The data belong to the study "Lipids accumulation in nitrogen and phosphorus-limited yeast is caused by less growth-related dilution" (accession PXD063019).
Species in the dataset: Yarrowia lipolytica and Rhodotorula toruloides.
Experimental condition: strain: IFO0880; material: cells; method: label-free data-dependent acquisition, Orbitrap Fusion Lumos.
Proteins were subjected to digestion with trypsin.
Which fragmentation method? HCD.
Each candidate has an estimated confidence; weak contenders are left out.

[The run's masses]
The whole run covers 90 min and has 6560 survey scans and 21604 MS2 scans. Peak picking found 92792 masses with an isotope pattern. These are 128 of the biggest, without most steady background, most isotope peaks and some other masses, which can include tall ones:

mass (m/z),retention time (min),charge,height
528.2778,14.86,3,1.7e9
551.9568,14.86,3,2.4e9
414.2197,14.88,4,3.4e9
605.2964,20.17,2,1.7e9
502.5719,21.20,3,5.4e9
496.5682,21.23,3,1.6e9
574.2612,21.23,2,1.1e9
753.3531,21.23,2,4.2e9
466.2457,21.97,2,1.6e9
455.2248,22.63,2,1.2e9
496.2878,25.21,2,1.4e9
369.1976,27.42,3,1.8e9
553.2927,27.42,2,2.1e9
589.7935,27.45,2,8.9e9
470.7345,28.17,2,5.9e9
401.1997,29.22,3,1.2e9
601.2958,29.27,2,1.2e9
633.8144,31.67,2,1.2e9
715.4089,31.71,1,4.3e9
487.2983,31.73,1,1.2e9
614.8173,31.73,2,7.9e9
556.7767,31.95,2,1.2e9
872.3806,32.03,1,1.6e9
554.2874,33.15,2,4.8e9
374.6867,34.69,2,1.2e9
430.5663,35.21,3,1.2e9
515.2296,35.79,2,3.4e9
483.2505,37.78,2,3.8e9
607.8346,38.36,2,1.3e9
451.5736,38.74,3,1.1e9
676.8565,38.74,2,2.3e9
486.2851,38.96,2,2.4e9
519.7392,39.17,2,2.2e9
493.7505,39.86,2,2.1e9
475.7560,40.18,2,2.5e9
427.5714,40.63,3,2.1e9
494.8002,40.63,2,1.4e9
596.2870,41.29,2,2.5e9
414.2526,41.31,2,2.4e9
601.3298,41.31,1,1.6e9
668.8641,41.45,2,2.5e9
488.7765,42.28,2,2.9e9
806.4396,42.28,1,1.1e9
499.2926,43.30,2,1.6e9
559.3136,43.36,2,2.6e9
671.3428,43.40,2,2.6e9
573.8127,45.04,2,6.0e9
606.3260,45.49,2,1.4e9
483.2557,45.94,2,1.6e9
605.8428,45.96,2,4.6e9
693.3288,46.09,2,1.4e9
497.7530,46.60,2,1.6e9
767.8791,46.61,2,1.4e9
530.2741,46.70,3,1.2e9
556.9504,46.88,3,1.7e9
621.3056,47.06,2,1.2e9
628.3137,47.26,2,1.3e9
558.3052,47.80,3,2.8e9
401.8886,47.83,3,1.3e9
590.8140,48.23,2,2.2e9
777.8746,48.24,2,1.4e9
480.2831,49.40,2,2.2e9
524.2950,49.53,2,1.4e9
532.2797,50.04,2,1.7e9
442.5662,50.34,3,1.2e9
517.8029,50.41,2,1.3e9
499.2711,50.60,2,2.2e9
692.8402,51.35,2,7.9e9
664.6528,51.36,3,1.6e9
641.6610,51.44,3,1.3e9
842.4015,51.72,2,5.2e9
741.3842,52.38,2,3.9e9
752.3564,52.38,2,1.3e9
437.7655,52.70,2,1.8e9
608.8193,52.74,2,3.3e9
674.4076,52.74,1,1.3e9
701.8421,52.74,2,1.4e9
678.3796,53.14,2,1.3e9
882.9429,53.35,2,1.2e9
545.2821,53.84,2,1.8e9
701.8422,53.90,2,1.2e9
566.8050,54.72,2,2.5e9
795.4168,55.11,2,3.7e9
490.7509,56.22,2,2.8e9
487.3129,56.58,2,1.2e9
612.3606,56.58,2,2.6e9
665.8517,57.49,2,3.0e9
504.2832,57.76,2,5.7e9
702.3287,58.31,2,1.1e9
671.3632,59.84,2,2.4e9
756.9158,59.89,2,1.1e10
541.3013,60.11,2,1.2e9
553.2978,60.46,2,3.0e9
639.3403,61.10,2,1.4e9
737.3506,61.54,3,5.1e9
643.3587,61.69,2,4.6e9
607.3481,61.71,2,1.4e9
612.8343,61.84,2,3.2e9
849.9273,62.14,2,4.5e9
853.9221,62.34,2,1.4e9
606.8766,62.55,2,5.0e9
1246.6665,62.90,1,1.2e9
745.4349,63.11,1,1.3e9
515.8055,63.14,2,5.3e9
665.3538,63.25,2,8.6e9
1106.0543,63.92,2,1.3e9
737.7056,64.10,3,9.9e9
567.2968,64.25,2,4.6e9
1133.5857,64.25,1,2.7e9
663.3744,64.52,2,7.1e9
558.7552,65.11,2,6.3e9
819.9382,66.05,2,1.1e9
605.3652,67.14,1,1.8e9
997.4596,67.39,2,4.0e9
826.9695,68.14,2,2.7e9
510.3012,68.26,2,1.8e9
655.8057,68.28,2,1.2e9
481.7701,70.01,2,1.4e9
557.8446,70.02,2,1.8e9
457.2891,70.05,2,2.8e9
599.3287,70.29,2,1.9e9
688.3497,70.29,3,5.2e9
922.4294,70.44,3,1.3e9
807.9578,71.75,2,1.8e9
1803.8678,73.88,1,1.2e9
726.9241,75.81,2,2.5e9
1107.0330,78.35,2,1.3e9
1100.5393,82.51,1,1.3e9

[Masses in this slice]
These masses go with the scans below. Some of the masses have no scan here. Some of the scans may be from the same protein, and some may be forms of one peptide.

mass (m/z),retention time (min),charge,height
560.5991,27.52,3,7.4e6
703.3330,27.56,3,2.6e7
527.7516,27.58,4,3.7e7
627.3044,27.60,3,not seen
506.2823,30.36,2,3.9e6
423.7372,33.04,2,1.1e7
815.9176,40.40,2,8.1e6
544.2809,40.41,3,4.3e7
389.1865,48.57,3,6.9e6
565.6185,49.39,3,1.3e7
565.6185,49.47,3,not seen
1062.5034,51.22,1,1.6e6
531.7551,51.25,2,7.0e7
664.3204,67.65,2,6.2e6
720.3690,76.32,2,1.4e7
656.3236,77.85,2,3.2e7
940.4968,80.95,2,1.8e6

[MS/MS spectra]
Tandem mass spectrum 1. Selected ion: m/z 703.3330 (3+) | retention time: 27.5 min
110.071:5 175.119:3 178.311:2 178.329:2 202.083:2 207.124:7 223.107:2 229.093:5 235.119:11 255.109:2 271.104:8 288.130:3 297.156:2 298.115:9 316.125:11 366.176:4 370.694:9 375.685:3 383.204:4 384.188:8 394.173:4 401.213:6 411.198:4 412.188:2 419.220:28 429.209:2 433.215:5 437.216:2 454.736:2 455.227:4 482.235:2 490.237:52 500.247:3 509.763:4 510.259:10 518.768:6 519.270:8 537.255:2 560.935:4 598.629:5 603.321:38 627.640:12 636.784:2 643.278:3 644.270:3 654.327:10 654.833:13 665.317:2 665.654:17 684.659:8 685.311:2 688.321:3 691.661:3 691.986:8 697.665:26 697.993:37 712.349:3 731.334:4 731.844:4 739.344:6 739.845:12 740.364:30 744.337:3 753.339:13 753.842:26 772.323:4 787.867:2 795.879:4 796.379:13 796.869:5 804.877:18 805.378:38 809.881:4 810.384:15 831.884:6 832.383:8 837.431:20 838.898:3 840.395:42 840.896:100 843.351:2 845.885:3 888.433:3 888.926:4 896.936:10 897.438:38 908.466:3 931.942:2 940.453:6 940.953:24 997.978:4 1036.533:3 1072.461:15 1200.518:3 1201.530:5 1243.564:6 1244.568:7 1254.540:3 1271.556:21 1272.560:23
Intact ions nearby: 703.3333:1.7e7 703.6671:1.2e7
Marked peaks:
110.071 Imm-H
175.119 y1+
202.083 int. NS
207.124 int. PH-CO
229.093 b3+
235.119 int. PH
288.130 a4+
297.156 int. QAP
298.115 b4-H2O+
316.125 b4+
370.694 y8++
401.213 a5+
411.198 b5-H2O+
419.220 y9++
429.209 b5+
433.215 y5+
454.736 y10++
482.235 b6-H2O+
490.237 y6+
500.247 b6+
509.763 y11-H2O++
510.259 y11-NH3++
518.768 y11++
519.270 int. PHLGGG
603.321 y7+
654.327 y13++
654.833 y13++ isotope
665.317 y20+++
697.665 precursor-NH3+++
731.844 y15-NH3++
744.337 b15-H2O++
753.339 b15++
795.879 y16-H2O++
804.877 y16++
809.881 b16++
831.884 y17-NH3++
832.383 y17-NH3++ isotope
837.431 y9+
840.395 y17++
896.936 y18++
908.466 y10+
931.942 y19-NH3++
940.453 y19++
1036.533 y11+
1072.461 b11+
1200.518 b12+
1201.530 b12+ isotope
1243.564 a13+
1244.568 a13+ isotope
1254.540 b13-NH3+
1271.556 b13+
1272.560 b13+ isotope
Peptide call: GGNSLAEGDRDQAPHLGGGSGR, 99%

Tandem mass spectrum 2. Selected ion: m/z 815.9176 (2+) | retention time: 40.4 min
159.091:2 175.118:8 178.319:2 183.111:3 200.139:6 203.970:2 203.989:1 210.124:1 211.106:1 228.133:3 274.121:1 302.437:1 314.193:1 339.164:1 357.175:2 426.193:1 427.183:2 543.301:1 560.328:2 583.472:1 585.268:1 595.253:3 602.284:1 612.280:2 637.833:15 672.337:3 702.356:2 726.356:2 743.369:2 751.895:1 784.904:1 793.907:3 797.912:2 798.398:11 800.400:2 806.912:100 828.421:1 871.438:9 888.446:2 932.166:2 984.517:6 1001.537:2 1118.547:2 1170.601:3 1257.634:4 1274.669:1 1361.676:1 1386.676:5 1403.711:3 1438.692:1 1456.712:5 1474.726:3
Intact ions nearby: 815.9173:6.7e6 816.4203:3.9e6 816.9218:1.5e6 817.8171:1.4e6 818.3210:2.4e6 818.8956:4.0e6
Marked peaks:
159.091 Imm-W
175.118 y1+
200.139 a2+
210.124 b2-H2O+
211.106 b2-NH3+
228.133 b2+
314.193 y2-NH3+
339.164 b3-H2O+
357.175 b3+
426.193 b4-H2O+
427.183 b4-NH3+
543.301 y4-NH3+
560.328 y4+
612.280 b5-H2O+
637.833 y10++
672.337 y5-NH3+
702.356 y11++
726.356 b6-NH3+
743.369 b6+
751.895 y12++
800.400 y6-NH3+
806.912 precursor-H2O++
871.438 y7-NH3+
984.517 y8-NH3+
1001.537 y8+
1170.601 y9-NH3+
1257.634 y10-NH3+
1274.669 y10+
1386.676 y11-NH3+
1403.711 y11+
1438.692 b12-H2O+
1456.712 b12+
Peptide call: QVESWLAQEQTRR, 99%

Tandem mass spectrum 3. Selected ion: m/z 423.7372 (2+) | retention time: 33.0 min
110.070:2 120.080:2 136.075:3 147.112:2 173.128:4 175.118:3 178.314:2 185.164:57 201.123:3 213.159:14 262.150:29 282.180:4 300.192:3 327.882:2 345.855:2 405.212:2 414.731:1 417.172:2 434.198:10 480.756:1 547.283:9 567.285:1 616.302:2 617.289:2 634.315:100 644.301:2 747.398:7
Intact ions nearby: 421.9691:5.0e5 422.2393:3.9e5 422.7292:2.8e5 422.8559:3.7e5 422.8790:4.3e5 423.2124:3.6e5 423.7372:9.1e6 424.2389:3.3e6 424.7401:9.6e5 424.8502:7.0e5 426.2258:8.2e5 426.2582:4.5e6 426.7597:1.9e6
Marked peaks:
173.128 int. IS-CO
175.118 y1+
185.164 a2+
201.123 int. IS
213.159 b2+
262.150 y2+
282.180 b3-H2O+
300.192 b3+
414.731 precursor-H2O++
417.172 y4-NH3+
434.198 y4+
547.283 y5+
616.302 y6-H2O+
617.289 y6-NH3+
634.315 y6+
747.398 y7+
Peptide call: VISLGDSR, 99%

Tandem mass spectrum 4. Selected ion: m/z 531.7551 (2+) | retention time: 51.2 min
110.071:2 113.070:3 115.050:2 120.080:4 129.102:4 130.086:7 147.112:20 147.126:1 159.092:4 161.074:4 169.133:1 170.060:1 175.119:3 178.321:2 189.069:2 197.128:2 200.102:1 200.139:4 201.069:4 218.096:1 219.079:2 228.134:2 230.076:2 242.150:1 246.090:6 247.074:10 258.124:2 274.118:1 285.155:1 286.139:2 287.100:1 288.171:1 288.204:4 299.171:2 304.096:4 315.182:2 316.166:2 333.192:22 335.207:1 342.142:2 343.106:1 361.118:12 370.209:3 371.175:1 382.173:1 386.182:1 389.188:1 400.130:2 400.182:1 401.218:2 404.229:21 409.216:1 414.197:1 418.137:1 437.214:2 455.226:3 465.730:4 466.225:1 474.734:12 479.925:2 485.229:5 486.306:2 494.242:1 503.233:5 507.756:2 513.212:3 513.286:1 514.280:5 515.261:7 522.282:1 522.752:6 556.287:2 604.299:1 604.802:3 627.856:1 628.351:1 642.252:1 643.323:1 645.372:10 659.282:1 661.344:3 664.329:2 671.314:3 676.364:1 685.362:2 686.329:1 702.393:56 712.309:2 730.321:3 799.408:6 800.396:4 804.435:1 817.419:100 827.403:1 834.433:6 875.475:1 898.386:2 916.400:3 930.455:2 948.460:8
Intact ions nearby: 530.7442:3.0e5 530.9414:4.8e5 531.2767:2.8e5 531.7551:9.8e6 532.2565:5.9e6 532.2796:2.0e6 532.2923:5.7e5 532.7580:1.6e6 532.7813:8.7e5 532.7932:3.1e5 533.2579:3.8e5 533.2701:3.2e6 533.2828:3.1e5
Marked peaks:
115.050 b2+
129.102 y1-H2O+
130.086 y1-NH3+
147.112 y1+
159.092 Imm-W
161.074 int. GM-CO
189.069 int. GM
200.102 int. QA
218.096 a3+
219.079 int. MD-CO
242.150 int. LQ
246.090 b3+
247.074 int. MD
258.124 int. AW
286.139 int. DGL
299.171 int. GLQ
304.096 int. GMD
315.182 y2-H2O+
316.166 y2-NH3+
333.192 y2+
343.106 b4-H2O+
361.118 b4+
370.209 int. GLQA
386.182 int. QAW
400.130 b5-H2O+
404.229 y3+
409.216 y7++
414.197 int. DGLQ
418.137 b5+
465.730 y8-H2O++
466.225 y8-NH3++
474.734 y8++
494.242 y9-H2O++
513.212 b6-H2O+
514.280 y4-H2O+
515.261 y4-NH3+
522.752 precursor-H2O++
628.351 y5-NH3+
642.252 b7-NH3+
645.372 y5+
659.282 b7+
685.362 y6-NH3+
702.393 y6+
712.309 b8-H2O+
730.321 b8+
799.408 y7-H2O+
800.396 y7-NH3+
817.419 y7+
898.386 b9-H2O+
916.400 b9+
930.455 y8-H2O+
948.460 y8+
Peptide call: GGMDGLQAWK, 99%

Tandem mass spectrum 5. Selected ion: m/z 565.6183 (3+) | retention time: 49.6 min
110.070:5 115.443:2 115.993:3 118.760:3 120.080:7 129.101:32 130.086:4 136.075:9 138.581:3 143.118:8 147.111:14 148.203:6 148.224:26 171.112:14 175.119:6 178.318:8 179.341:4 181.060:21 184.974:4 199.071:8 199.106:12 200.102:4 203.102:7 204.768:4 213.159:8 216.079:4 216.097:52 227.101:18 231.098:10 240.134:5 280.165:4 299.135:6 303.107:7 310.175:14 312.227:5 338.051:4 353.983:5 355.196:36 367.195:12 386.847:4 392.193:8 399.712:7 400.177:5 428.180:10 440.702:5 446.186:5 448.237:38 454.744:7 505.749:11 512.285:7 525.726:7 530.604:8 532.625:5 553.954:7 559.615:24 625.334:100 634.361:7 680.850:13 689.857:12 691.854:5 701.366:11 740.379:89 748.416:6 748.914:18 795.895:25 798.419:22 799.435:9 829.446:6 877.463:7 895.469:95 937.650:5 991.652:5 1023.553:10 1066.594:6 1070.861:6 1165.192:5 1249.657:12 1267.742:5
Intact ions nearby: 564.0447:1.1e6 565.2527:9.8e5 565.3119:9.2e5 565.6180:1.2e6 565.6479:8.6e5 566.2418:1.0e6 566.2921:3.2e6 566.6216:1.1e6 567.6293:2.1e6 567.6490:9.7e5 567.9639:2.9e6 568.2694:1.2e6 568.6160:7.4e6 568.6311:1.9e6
Marked peaks:
120.080 Imm-F
129.101 y1-H2O+
130.086 y1-NH3+
136.075 Imm-Y
147.111 y1+
199.071 b2-NH3+
199.106 int. EP-CO
203.102 int. TE-CO
216.097 b2+
227.101 int. EP
231.098 int. TE
299.135 b3-H2O+
310.175 y2+
355.196 int. PEK
392.193 int. PFF
399.712 y6++
428.180 b4-H2O+
440.702 b8-NH3++
446.186 b4+
448.237 y7++
512.285 y8++
559.615 precursor-H2O+++
625.334 y10++
680.850 y11-H2O++
689.857 y11++
701.366 y5+
740.379 y12++
795.895 y13-NH3++
798.419 y6+
895.469 y7+
1023.553 y8+
1249.657 y10+
Peptide call: SQTEPEKPPPFFYK, 99%

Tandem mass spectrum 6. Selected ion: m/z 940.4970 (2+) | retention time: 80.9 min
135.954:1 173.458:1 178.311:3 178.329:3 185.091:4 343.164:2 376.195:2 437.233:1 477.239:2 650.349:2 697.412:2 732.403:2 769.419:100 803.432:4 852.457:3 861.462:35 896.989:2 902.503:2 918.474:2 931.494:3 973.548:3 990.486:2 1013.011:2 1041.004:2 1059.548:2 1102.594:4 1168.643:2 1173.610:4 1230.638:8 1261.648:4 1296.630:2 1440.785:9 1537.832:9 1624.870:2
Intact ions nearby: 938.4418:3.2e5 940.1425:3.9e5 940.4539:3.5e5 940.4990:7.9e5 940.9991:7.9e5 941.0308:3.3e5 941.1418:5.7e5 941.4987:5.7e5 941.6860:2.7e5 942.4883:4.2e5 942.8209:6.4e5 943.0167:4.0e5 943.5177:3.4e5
Marked peaks:
185.091 int. PS
343.164 b4+
376.195 y4+
477.239 y5+
650.349 b7+
732.403 y8+
769.419 y17++
803.432 y9+
852.457 y19-H2O++
861.462 y19++
896.989 y20++
902.503 y10+
931.494 precursor-H2O++
973.548 y11+
1059.548 b12-H2O+
1102.594 y12+
1173.610 y13+
1230.638 y14+
1440.785 y16+
1537.832 y17+
1624.870 y18+
Peptide call: SAPSPPLGAEAVAAALTGGSR, 99%

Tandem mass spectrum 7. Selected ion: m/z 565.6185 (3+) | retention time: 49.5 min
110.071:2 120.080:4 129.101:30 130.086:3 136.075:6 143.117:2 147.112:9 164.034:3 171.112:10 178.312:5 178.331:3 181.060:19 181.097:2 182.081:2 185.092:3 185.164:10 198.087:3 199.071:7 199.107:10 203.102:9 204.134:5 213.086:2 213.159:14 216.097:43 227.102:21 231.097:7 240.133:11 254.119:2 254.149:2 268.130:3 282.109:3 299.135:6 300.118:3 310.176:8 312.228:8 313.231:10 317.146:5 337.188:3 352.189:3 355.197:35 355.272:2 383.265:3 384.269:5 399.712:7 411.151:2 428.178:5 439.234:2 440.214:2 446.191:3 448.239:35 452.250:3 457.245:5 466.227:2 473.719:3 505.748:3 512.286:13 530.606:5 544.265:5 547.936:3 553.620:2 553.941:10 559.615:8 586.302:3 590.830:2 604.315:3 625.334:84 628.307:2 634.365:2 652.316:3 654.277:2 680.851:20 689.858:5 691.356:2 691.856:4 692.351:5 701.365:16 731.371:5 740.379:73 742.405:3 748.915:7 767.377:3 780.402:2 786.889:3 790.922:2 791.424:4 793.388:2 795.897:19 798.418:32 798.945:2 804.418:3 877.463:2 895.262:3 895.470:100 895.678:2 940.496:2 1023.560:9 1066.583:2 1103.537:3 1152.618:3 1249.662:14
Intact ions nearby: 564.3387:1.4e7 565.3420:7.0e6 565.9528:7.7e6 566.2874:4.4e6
The same precursor as scan 5 and at about the same time. Shared peaks include that scan's y7+, y7++, y8+, y8++, y10+, y10++, y11++ and y12++.
Marked peaks:
120.080 Imm-F
129.101 y1-H2O+
130.086 y1-NH3+
136.075 Imm-Y
147.112 y1+
198.087 b2-H2O+
199.071 b2-NH3+
199.107 int. EP-CO
203.102 int. TE-CO
213.086 int. TE-H2O
216.097 b2+
227.102 int. EP
231.097 int. TE
299.135 b3-H2O+
300.118 b3-NH3+
310.176 y2+
317.146 b3+
337.188 int. PEK-H2O
355.197 int. PEK
399.712 y6++
428.178 b4-H2O+
439.234 y3-H2O+
440.214 y3-NH3+
446.191 b4+
448.239 y7++
452.250 int. PEKP
457.245 y3+
512.286 y8++
559.615 precursor-H2O+++
586.302 y4-H2O+
604.315 y4+
625.334 y10++
652.316 int. PPFFY
654.277 b6-H2O+
680.851 y11-H2O++
689.858 y11++
701.365 y5+
731.371 y12-H2O++
740.379 y12++
795.897 y13-NH3++
798.418 y6+
895.470 y7+
1023.560 y8+
1152.618 y9+
1249.662 y10+
Peptide call: SQTEPEKPPPFFYK, 99%

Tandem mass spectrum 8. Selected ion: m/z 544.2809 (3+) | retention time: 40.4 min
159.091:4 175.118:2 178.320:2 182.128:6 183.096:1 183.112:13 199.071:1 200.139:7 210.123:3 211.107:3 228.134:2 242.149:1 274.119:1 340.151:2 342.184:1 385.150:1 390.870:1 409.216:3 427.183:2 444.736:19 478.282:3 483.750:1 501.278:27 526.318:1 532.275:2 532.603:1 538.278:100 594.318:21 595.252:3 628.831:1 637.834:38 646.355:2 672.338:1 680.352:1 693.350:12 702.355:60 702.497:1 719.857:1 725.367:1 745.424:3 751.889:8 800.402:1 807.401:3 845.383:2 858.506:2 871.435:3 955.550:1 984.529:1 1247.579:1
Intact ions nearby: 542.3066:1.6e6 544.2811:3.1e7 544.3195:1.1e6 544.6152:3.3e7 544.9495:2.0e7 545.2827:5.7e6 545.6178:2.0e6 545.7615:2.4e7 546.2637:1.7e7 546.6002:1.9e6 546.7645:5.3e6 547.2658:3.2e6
The same neutral mass as scan 2, in a different charge state and at about the same time. Shared peaks include scan 2's b2+, y1+, y10++, y11++ and y12++.
Marked peaks:
159.091 Imm-W
175.118 y1+
200.139 a2+
210.123 b2-H2O+
211.107 b2-NH3+
228.134 b2+
274.119 int. SW
340.151 b3-NH3+
409.216 y6++
427.183 b4-NH3+
444.736 y7++
501.278 y8++
538.278 precursor-H2O+++
594.318 y9++
628.831 y10-H2O++
637.834 y10++
672.338 y5-NH3+
693.350 y11-H2O++
702.355 y11++
719.857 b12-H2O++
725.367 b6-H2O+
751.889 y12++
800.402 y6-NH3+
871.435 y7-NH3+
984.529 y8-NH3+
Peptide call: QVESWLAQEQTRR, 99%

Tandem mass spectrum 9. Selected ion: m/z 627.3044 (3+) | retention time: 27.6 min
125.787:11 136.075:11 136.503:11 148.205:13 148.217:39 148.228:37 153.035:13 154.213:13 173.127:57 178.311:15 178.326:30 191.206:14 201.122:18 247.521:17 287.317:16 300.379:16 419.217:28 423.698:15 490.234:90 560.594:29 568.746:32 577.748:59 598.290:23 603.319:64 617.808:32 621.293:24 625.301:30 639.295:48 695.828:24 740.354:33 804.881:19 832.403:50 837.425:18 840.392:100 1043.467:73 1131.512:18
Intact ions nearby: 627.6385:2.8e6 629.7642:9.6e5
Compared with scan 1, the neutral mass is about 228.09 Da lighter. The peaks in common include scan 1's y6+, y7+, y9+, y9++, y16++ and y17++. Shifted by that mass, divided by the ion's charge: scan 1's b5+ to 201.122 (b2+ here), b13+ to 1043.467 (b10+ here), b15++ to 639.295 (b12++ here), b16++ to 695.828 (b13++ here).
Marked peaks:
173.127 a2+
201.122 b2+
419.217 y9++
490.234 y6+
560.594 y17+++
598.290 y18+++
603.319 y7+
621.293 precursor-H2O+++
639.295 b12++
695.828 b13++
740.354 y15++
804.881 y16++
837.425 y9+
840.392 y17++
1043.467 b10+
Peptide call: SLAEGDRDQAPHLGGGSGR, 90%

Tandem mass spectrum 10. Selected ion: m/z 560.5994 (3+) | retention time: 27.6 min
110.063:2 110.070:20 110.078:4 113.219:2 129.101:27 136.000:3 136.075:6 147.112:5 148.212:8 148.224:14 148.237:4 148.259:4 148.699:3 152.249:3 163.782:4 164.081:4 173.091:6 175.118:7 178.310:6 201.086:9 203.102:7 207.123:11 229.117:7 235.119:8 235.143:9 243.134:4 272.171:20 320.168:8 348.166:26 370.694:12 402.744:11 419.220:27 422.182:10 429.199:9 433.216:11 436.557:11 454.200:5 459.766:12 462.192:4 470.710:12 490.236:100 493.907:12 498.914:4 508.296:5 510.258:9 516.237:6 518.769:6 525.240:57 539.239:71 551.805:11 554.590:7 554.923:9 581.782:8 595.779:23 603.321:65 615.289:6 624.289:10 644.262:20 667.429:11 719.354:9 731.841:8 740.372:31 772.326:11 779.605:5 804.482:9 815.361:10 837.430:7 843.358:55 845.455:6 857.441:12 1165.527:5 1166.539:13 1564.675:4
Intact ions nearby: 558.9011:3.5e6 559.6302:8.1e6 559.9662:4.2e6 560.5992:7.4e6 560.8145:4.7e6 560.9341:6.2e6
Relative to scan 9, the neutral mass is about 200.12 Da lighter. Recurring here: that scan's y6+, y7+, y9+ and y9++. Moved by the same mass, divided by the ion's charge: scan 9's b10+ to 843.358 (b8+ here), b12++ to 539.239 (b10++ here), b13++ to 595.779 (b11++ here).
Marked peaks:
110.070 Imm-H
173.091 a2+
175.118 y1+
201.086 b2+
207.123 int. PH-CO
235.119 int. PH
370.694 y8++
419.220 y9++
422.182 b8++
433.216 y5+
462.192 b9-NH3++
470.710 b9++
490.236 y6+
493.907 y15+++
510.258 y11-NH3++
518.769 y11++
539.239 b10++
554.590 precursor-H2O+++
554.923 precursor-NH3+++
595.779 b11++
603.321 y7+
615.289 b12-H2O++
624.289 b12++
644.262 b6+
731.841 y15-NH3++
740.372 y8+
772.326 b7+
815.361 a8+
837.430 y9+
843.358 b8+
Peptide call: AEGDRDQAPHLGGGSGR, 99%

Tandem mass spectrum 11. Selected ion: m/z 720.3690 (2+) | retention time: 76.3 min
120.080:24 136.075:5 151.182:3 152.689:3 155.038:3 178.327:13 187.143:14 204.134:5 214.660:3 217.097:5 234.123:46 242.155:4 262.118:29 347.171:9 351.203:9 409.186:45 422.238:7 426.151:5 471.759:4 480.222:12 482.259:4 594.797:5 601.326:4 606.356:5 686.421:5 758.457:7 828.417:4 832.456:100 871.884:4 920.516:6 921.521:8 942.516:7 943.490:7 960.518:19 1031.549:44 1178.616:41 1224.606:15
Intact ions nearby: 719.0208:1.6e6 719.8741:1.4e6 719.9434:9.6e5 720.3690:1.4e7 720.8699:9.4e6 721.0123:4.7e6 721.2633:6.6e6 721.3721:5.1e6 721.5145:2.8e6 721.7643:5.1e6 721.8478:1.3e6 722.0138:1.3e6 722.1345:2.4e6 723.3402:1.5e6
Marked peaks: no ion series assigned
Peptide call: none found

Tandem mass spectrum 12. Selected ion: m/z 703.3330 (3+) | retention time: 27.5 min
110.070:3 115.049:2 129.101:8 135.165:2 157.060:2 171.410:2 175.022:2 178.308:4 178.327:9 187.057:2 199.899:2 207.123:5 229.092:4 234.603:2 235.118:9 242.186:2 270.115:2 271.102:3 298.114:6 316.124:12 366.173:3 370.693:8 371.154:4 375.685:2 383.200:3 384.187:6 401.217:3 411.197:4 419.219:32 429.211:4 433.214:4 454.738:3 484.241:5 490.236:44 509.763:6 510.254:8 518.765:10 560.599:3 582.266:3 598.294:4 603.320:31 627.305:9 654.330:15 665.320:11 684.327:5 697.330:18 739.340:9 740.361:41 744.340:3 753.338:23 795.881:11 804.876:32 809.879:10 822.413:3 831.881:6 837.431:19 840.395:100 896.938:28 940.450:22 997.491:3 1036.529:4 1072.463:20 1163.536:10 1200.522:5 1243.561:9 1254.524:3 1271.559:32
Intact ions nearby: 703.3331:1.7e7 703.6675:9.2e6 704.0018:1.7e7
Same precursor as scan 1 and at about the same time. The peaks in common include that scan's y11+, y11++, y13++, y16++, y17++, y18++, y19++ and y20+++.
Marked peaks:
110.070 Imm-H
115.049 b2+
207.123 int. PH-CO
229.092 b3+
235.118 int. PH
298.114 b4-H2O+
316.124 b4+
370.693 y8++
401.217 a5+
411.197 b5-H2O+
419.219 y9++
429.211 b5+
433.214 y5+
454.738 y10++
490.236 y6+
509.763 y11-H2O++
510.254 y11-NH3++
518.765 y11++
603.320 y7+
627.305 y19+++
654.330 y13++
665.320 y20+++
684.327 y21+++
697.330 precursor-H2O+++
740.361 y15++
744.340 b15-H2O++
753.338 b15++
804.876 y16++
809.879 b16++
831.881 y17-NH3++
837.431 y9+
840.395 y17++
896.938 y18++
940.450 y19++
1036.529 y11+
1072.463 b11+
1200.522 b12+
1243.561 a13+
1254.524 b13-NH3+
1271.559 b13+
Peptide call: GGNSLAEGDRDQAPHLGGGSGR, 99%

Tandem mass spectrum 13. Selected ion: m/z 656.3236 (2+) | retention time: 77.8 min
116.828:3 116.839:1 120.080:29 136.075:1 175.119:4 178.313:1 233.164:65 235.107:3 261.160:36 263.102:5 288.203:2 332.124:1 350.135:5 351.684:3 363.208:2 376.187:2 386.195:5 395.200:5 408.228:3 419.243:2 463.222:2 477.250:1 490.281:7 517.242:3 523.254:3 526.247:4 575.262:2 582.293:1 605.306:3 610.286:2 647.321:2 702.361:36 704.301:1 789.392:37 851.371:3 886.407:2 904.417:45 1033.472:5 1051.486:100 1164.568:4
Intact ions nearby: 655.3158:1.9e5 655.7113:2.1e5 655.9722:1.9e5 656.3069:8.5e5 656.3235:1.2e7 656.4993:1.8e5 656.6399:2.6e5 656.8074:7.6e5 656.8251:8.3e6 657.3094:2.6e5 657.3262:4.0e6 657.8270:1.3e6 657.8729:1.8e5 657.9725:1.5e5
Marked peaks:
120.080 Imm-F
175.119 y1+
233.164 a2+
235.107 int. FD-CO
261.160 b2+
263.102 int. FD
288.203 y2+
332.124 int. FDS-H2O
350.135 int. FDS
351.684 y6++
376.187 int. LFD
386.195 y7-H2O++
395.200 y7++
408.228 b3+
419.243 y3+
463.222 int. LFDS
490.281 y4+
517.242 y9-H2O++
523.254 b4+
526.247 y9++
582.293 a5+
605.306 y5+
610.286 b5+
647.321 precursor-H2O++
702.361 y6+
789.392 y7+
886.407 y8-H2O+
904.417 y8+
1033.472 y9-H2O+
1051.486 y9+
1164.568 y10+
Peptide call: FLFDSPDAMIR, 99%

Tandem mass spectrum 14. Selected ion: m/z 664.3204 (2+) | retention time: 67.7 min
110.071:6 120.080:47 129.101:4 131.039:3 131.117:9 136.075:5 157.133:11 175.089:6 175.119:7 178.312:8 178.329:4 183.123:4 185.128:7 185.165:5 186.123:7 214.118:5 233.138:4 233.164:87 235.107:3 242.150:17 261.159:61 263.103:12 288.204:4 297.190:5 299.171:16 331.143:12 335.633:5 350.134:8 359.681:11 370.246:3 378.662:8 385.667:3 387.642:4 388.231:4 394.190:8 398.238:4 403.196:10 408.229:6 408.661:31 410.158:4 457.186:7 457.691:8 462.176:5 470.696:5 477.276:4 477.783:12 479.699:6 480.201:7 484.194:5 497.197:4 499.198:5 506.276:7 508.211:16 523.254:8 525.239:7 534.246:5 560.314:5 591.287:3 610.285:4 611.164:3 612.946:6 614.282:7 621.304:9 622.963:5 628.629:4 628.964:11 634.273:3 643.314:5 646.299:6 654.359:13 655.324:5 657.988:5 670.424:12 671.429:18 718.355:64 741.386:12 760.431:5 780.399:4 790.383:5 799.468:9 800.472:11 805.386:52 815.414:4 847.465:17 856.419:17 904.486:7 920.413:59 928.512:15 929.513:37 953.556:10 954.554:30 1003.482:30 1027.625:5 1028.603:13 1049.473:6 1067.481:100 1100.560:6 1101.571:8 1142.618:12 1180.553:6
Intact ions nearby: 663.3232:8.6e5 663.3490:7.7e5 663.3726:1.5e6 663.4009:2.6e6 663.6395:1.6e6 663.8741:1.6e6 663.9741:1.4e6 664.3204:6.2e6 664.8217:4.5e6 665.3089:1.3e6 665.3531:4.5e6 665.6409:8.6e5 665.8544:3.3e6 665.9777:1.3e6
Compared with scan 13, this peptide measures about 15.99 Da heavier. The peaks in common include scan 13's b2+, b3+, b4+, b5+, y1+ and y2+. Shifted by that mass, divided by the ion's charge: scan 13's y4+ to 506.276, y5+ to 621.304, y6+ to 718.355, y6++ to 359.681, y7+ to 805.386.
Marked peaks:
120.080 Imm-F
175.119 y1+
233.164 a2+
235.107 int. FD-CO
261.159 b2+
263.103 int. FD
288.204 y2+
350.134 int. FDS
359.681 y6++
394.190 y7-H2O++
403.196 y7++
408.229 b3+
506.276 y4+
523.254 b4+
525.239 y9-H2O++
534.246 y9++
610.285 b5+
621.304 y5+
654.359 y6-CH4SO+
718.355 y6+
741.386 y7-CH4SO+
805.386 y7+
856.419 y8-CH4SO+
920.413 y8+
1003.482 y9-CH4SO+
1049.473 y9-H2O+
1067.481 y9+
Peptide call: FLFDSPDAM[Oxidation]IR, 99%

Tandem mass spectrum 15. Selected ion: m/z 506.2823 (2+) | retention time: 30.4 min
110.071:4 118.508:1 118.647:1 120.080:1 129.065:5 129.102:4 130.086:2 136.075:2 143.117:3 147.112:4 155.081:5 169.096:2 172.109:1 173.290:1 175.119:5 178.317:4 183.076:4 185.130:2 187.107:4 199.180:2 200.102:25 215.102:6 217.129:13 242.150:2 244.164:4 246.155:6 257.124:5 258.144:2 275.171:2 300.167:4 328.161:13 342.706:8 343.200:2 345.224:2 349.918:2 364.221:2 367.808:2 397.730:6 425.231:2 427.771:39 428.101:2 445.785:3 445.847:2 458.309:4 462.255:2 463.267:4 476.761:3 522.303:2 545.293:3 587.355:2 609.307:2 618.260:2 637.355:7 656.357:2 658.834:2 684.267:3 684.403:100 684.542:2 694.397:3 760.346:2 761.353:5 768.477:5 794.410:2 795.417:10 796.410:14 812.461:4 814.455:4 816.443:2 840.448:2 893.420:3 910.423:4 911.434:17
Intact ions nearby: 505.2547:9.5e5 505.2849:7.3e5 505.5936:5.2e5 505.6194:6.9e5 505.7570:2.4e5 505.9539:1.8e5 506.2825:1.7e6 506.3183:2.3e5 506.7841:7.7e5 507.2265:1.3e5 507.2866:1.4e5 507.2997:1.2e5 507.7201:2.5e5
Marked peaks:
129.065 b2+
172.109 a3+
175.119 y1+
200.102 b3+
246.155 y2+
257.124 int. GAQ
300.167 a4+
328.161 b4+
342.706 y6++
345.224 y3+
397.730 y7-H2O++
458.309 y4+
462.255 y9-NH3++
587.355 y5+
684.403 y6+
812.461 y7+
Peptide call: AGAQPELVAR, 99%

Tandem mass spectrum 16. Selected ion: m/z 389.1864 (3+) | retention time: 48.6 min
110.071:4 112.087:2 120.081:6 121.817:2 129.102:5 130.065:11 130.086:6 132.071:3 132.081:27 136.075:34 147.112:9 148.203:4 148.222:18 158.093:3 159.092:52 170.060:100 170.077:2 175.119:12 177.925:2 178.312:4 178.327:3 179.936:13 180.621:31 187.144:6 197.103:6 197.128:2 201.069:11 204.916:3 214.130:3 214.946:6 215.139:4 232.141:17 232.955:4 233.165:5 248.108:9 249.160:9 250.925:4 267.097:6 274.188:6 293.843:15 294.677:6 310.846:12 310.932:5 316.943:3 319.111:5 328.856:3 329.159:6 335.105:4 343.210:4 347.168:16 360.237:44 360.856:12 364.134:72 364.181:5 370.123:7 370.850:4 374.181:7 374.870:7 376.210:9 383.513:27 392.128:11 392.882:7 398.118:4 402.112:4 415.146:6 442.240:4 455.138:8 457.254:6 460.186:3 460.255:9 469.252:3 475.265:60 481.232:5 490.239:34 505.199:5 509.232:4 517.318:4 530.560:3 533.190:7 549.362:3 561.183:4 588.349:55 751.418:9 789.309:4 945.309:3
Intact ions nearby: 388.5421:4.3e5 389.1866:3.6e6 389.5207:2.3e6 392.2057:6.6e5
Marked peaks:
112.087 Imm-R-NH3
129.102 y1-H2O+
130.086 y1-NH3+
136.075 Imm-Y
147.112 y1+
159.092 Imm-W
180.621 y3++
214.130 int. GR
294.677 y5++
329.159 int. DGR
343.210 y3-NH3+
360.237 y3+
364.134 int. C[Nethylmaleimide]Y-CO
376.210 y6++
383.513 precursor-NH3+++
392.128 int. C[Nethylmaleimide]Y
415.146 b2+
442.240 int. LDGR
457.254 y4-H2O+
475.265 y4+
481.232 y7-H2O++
490.239 y7++
588.349 y5+
751.418 y6+
Peptide call: WC[Nethylmaleimide]YLDGRK, 99%

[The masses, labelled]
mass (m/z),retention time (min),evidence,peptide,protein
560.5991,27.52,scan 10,AEGDRDQAPHLGGGSGR,Uncharacterized protein (A0A0K3CBF9)
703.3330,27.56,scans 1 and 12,GGNSLAEGDRDQAPHLGGGSGR,Uncharacterized protein (A0A0K3CBF9)
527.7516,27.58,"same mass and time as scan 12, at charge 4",GGNSLAEGDRDQAPHLGGGSGR,Uncharacterized protein (A0A0K3CBF9)
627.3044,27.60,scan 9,SLAEGDRDQAPHLGGGSGR,Uncharacterized protein (A0A0K3CBF9)
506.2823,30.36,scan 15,AGAQPELVAR,RHTO0S01e10836g1_1 (A0A061AKZ3)
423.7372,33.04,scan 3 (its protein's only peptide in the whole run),VISLGDSR,RHTO0S08e04874g1_1 (A0A061B1C2) (rests on one peptide)
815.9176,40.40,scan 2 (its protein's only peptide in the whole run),QVESWLAQEQTRR,BAG domain-containing protein (A0A2T0AE40) (rests on one peptide)
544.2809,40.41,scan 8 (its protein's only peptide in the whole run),QVESWLAQEQTRR,BAG domain-containing protein (A0A2T0AE40) (rests on one peptide)
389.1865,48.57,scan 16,WC[Nethylmaleimide]YLDGRK,DNA topoisomerase I (A0A061B2D8)
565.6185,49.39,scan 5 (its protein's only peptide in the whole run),SQTEPEKPPPFFYK,"Histone-lysine N-methyltransferase, H3 lysine-4 specific (A0A0K3CKM4) (rests on one peptide)"
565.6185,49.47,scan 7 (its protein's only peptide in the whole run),SQTEPEKPPPFFYK,"Histone-lysine N-methyltransferase, H3 lysine-4 specific (A0A0K3CKM4) (rests on one peptide)"
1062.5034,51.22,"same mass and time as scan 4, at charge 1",GGMDGLQAWK,Uncharacterized protein (A0A0K3CBF9)
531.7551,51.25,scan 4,GGMDGLQAWK,Uncharacterized protein (A0A0K3CBF9)
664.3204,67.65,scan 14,FLFDSPDAM[Oxidation]IR,RHTO0S01e10836g1_1 (A0A061AKZ3)
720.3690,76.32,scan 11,no label,-
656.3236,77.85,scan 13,FLFDSPDAMIR,RHTO0S01e10836g1_1 (A0A061AKZ3)
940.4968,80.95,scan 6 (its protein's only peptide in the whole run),SAPSPPLGAEAVAAALTGGSR,BY PROTMAP: gi|472582215|gb|EMS19911.1| GTPase activating protein [Rhodosporidium toruloides NP11] gi|647399682|emb|CDR44592.1| RHTO0S09e06722g1_1 [Rhodosporidium toruloides] (A0A0K3CR83) (rests on one peptide)

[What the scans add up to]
- Scans 1, 4, 9, 10 and 12: 4 peptides of Uncharacterized protein (FGENESH: predicted gene_3.182, A0A0K3CBF9). These scans cover residues 114-135 and 315-324 of its 819 residues.
- Scans 13, 14 and 15: 2 peptides of RHTO0S01e10836g1_1 (RHTO0S_01e10836g, A0A061AKZ3). These scans cover residues 59-68 and 639-649 of its 910 residues.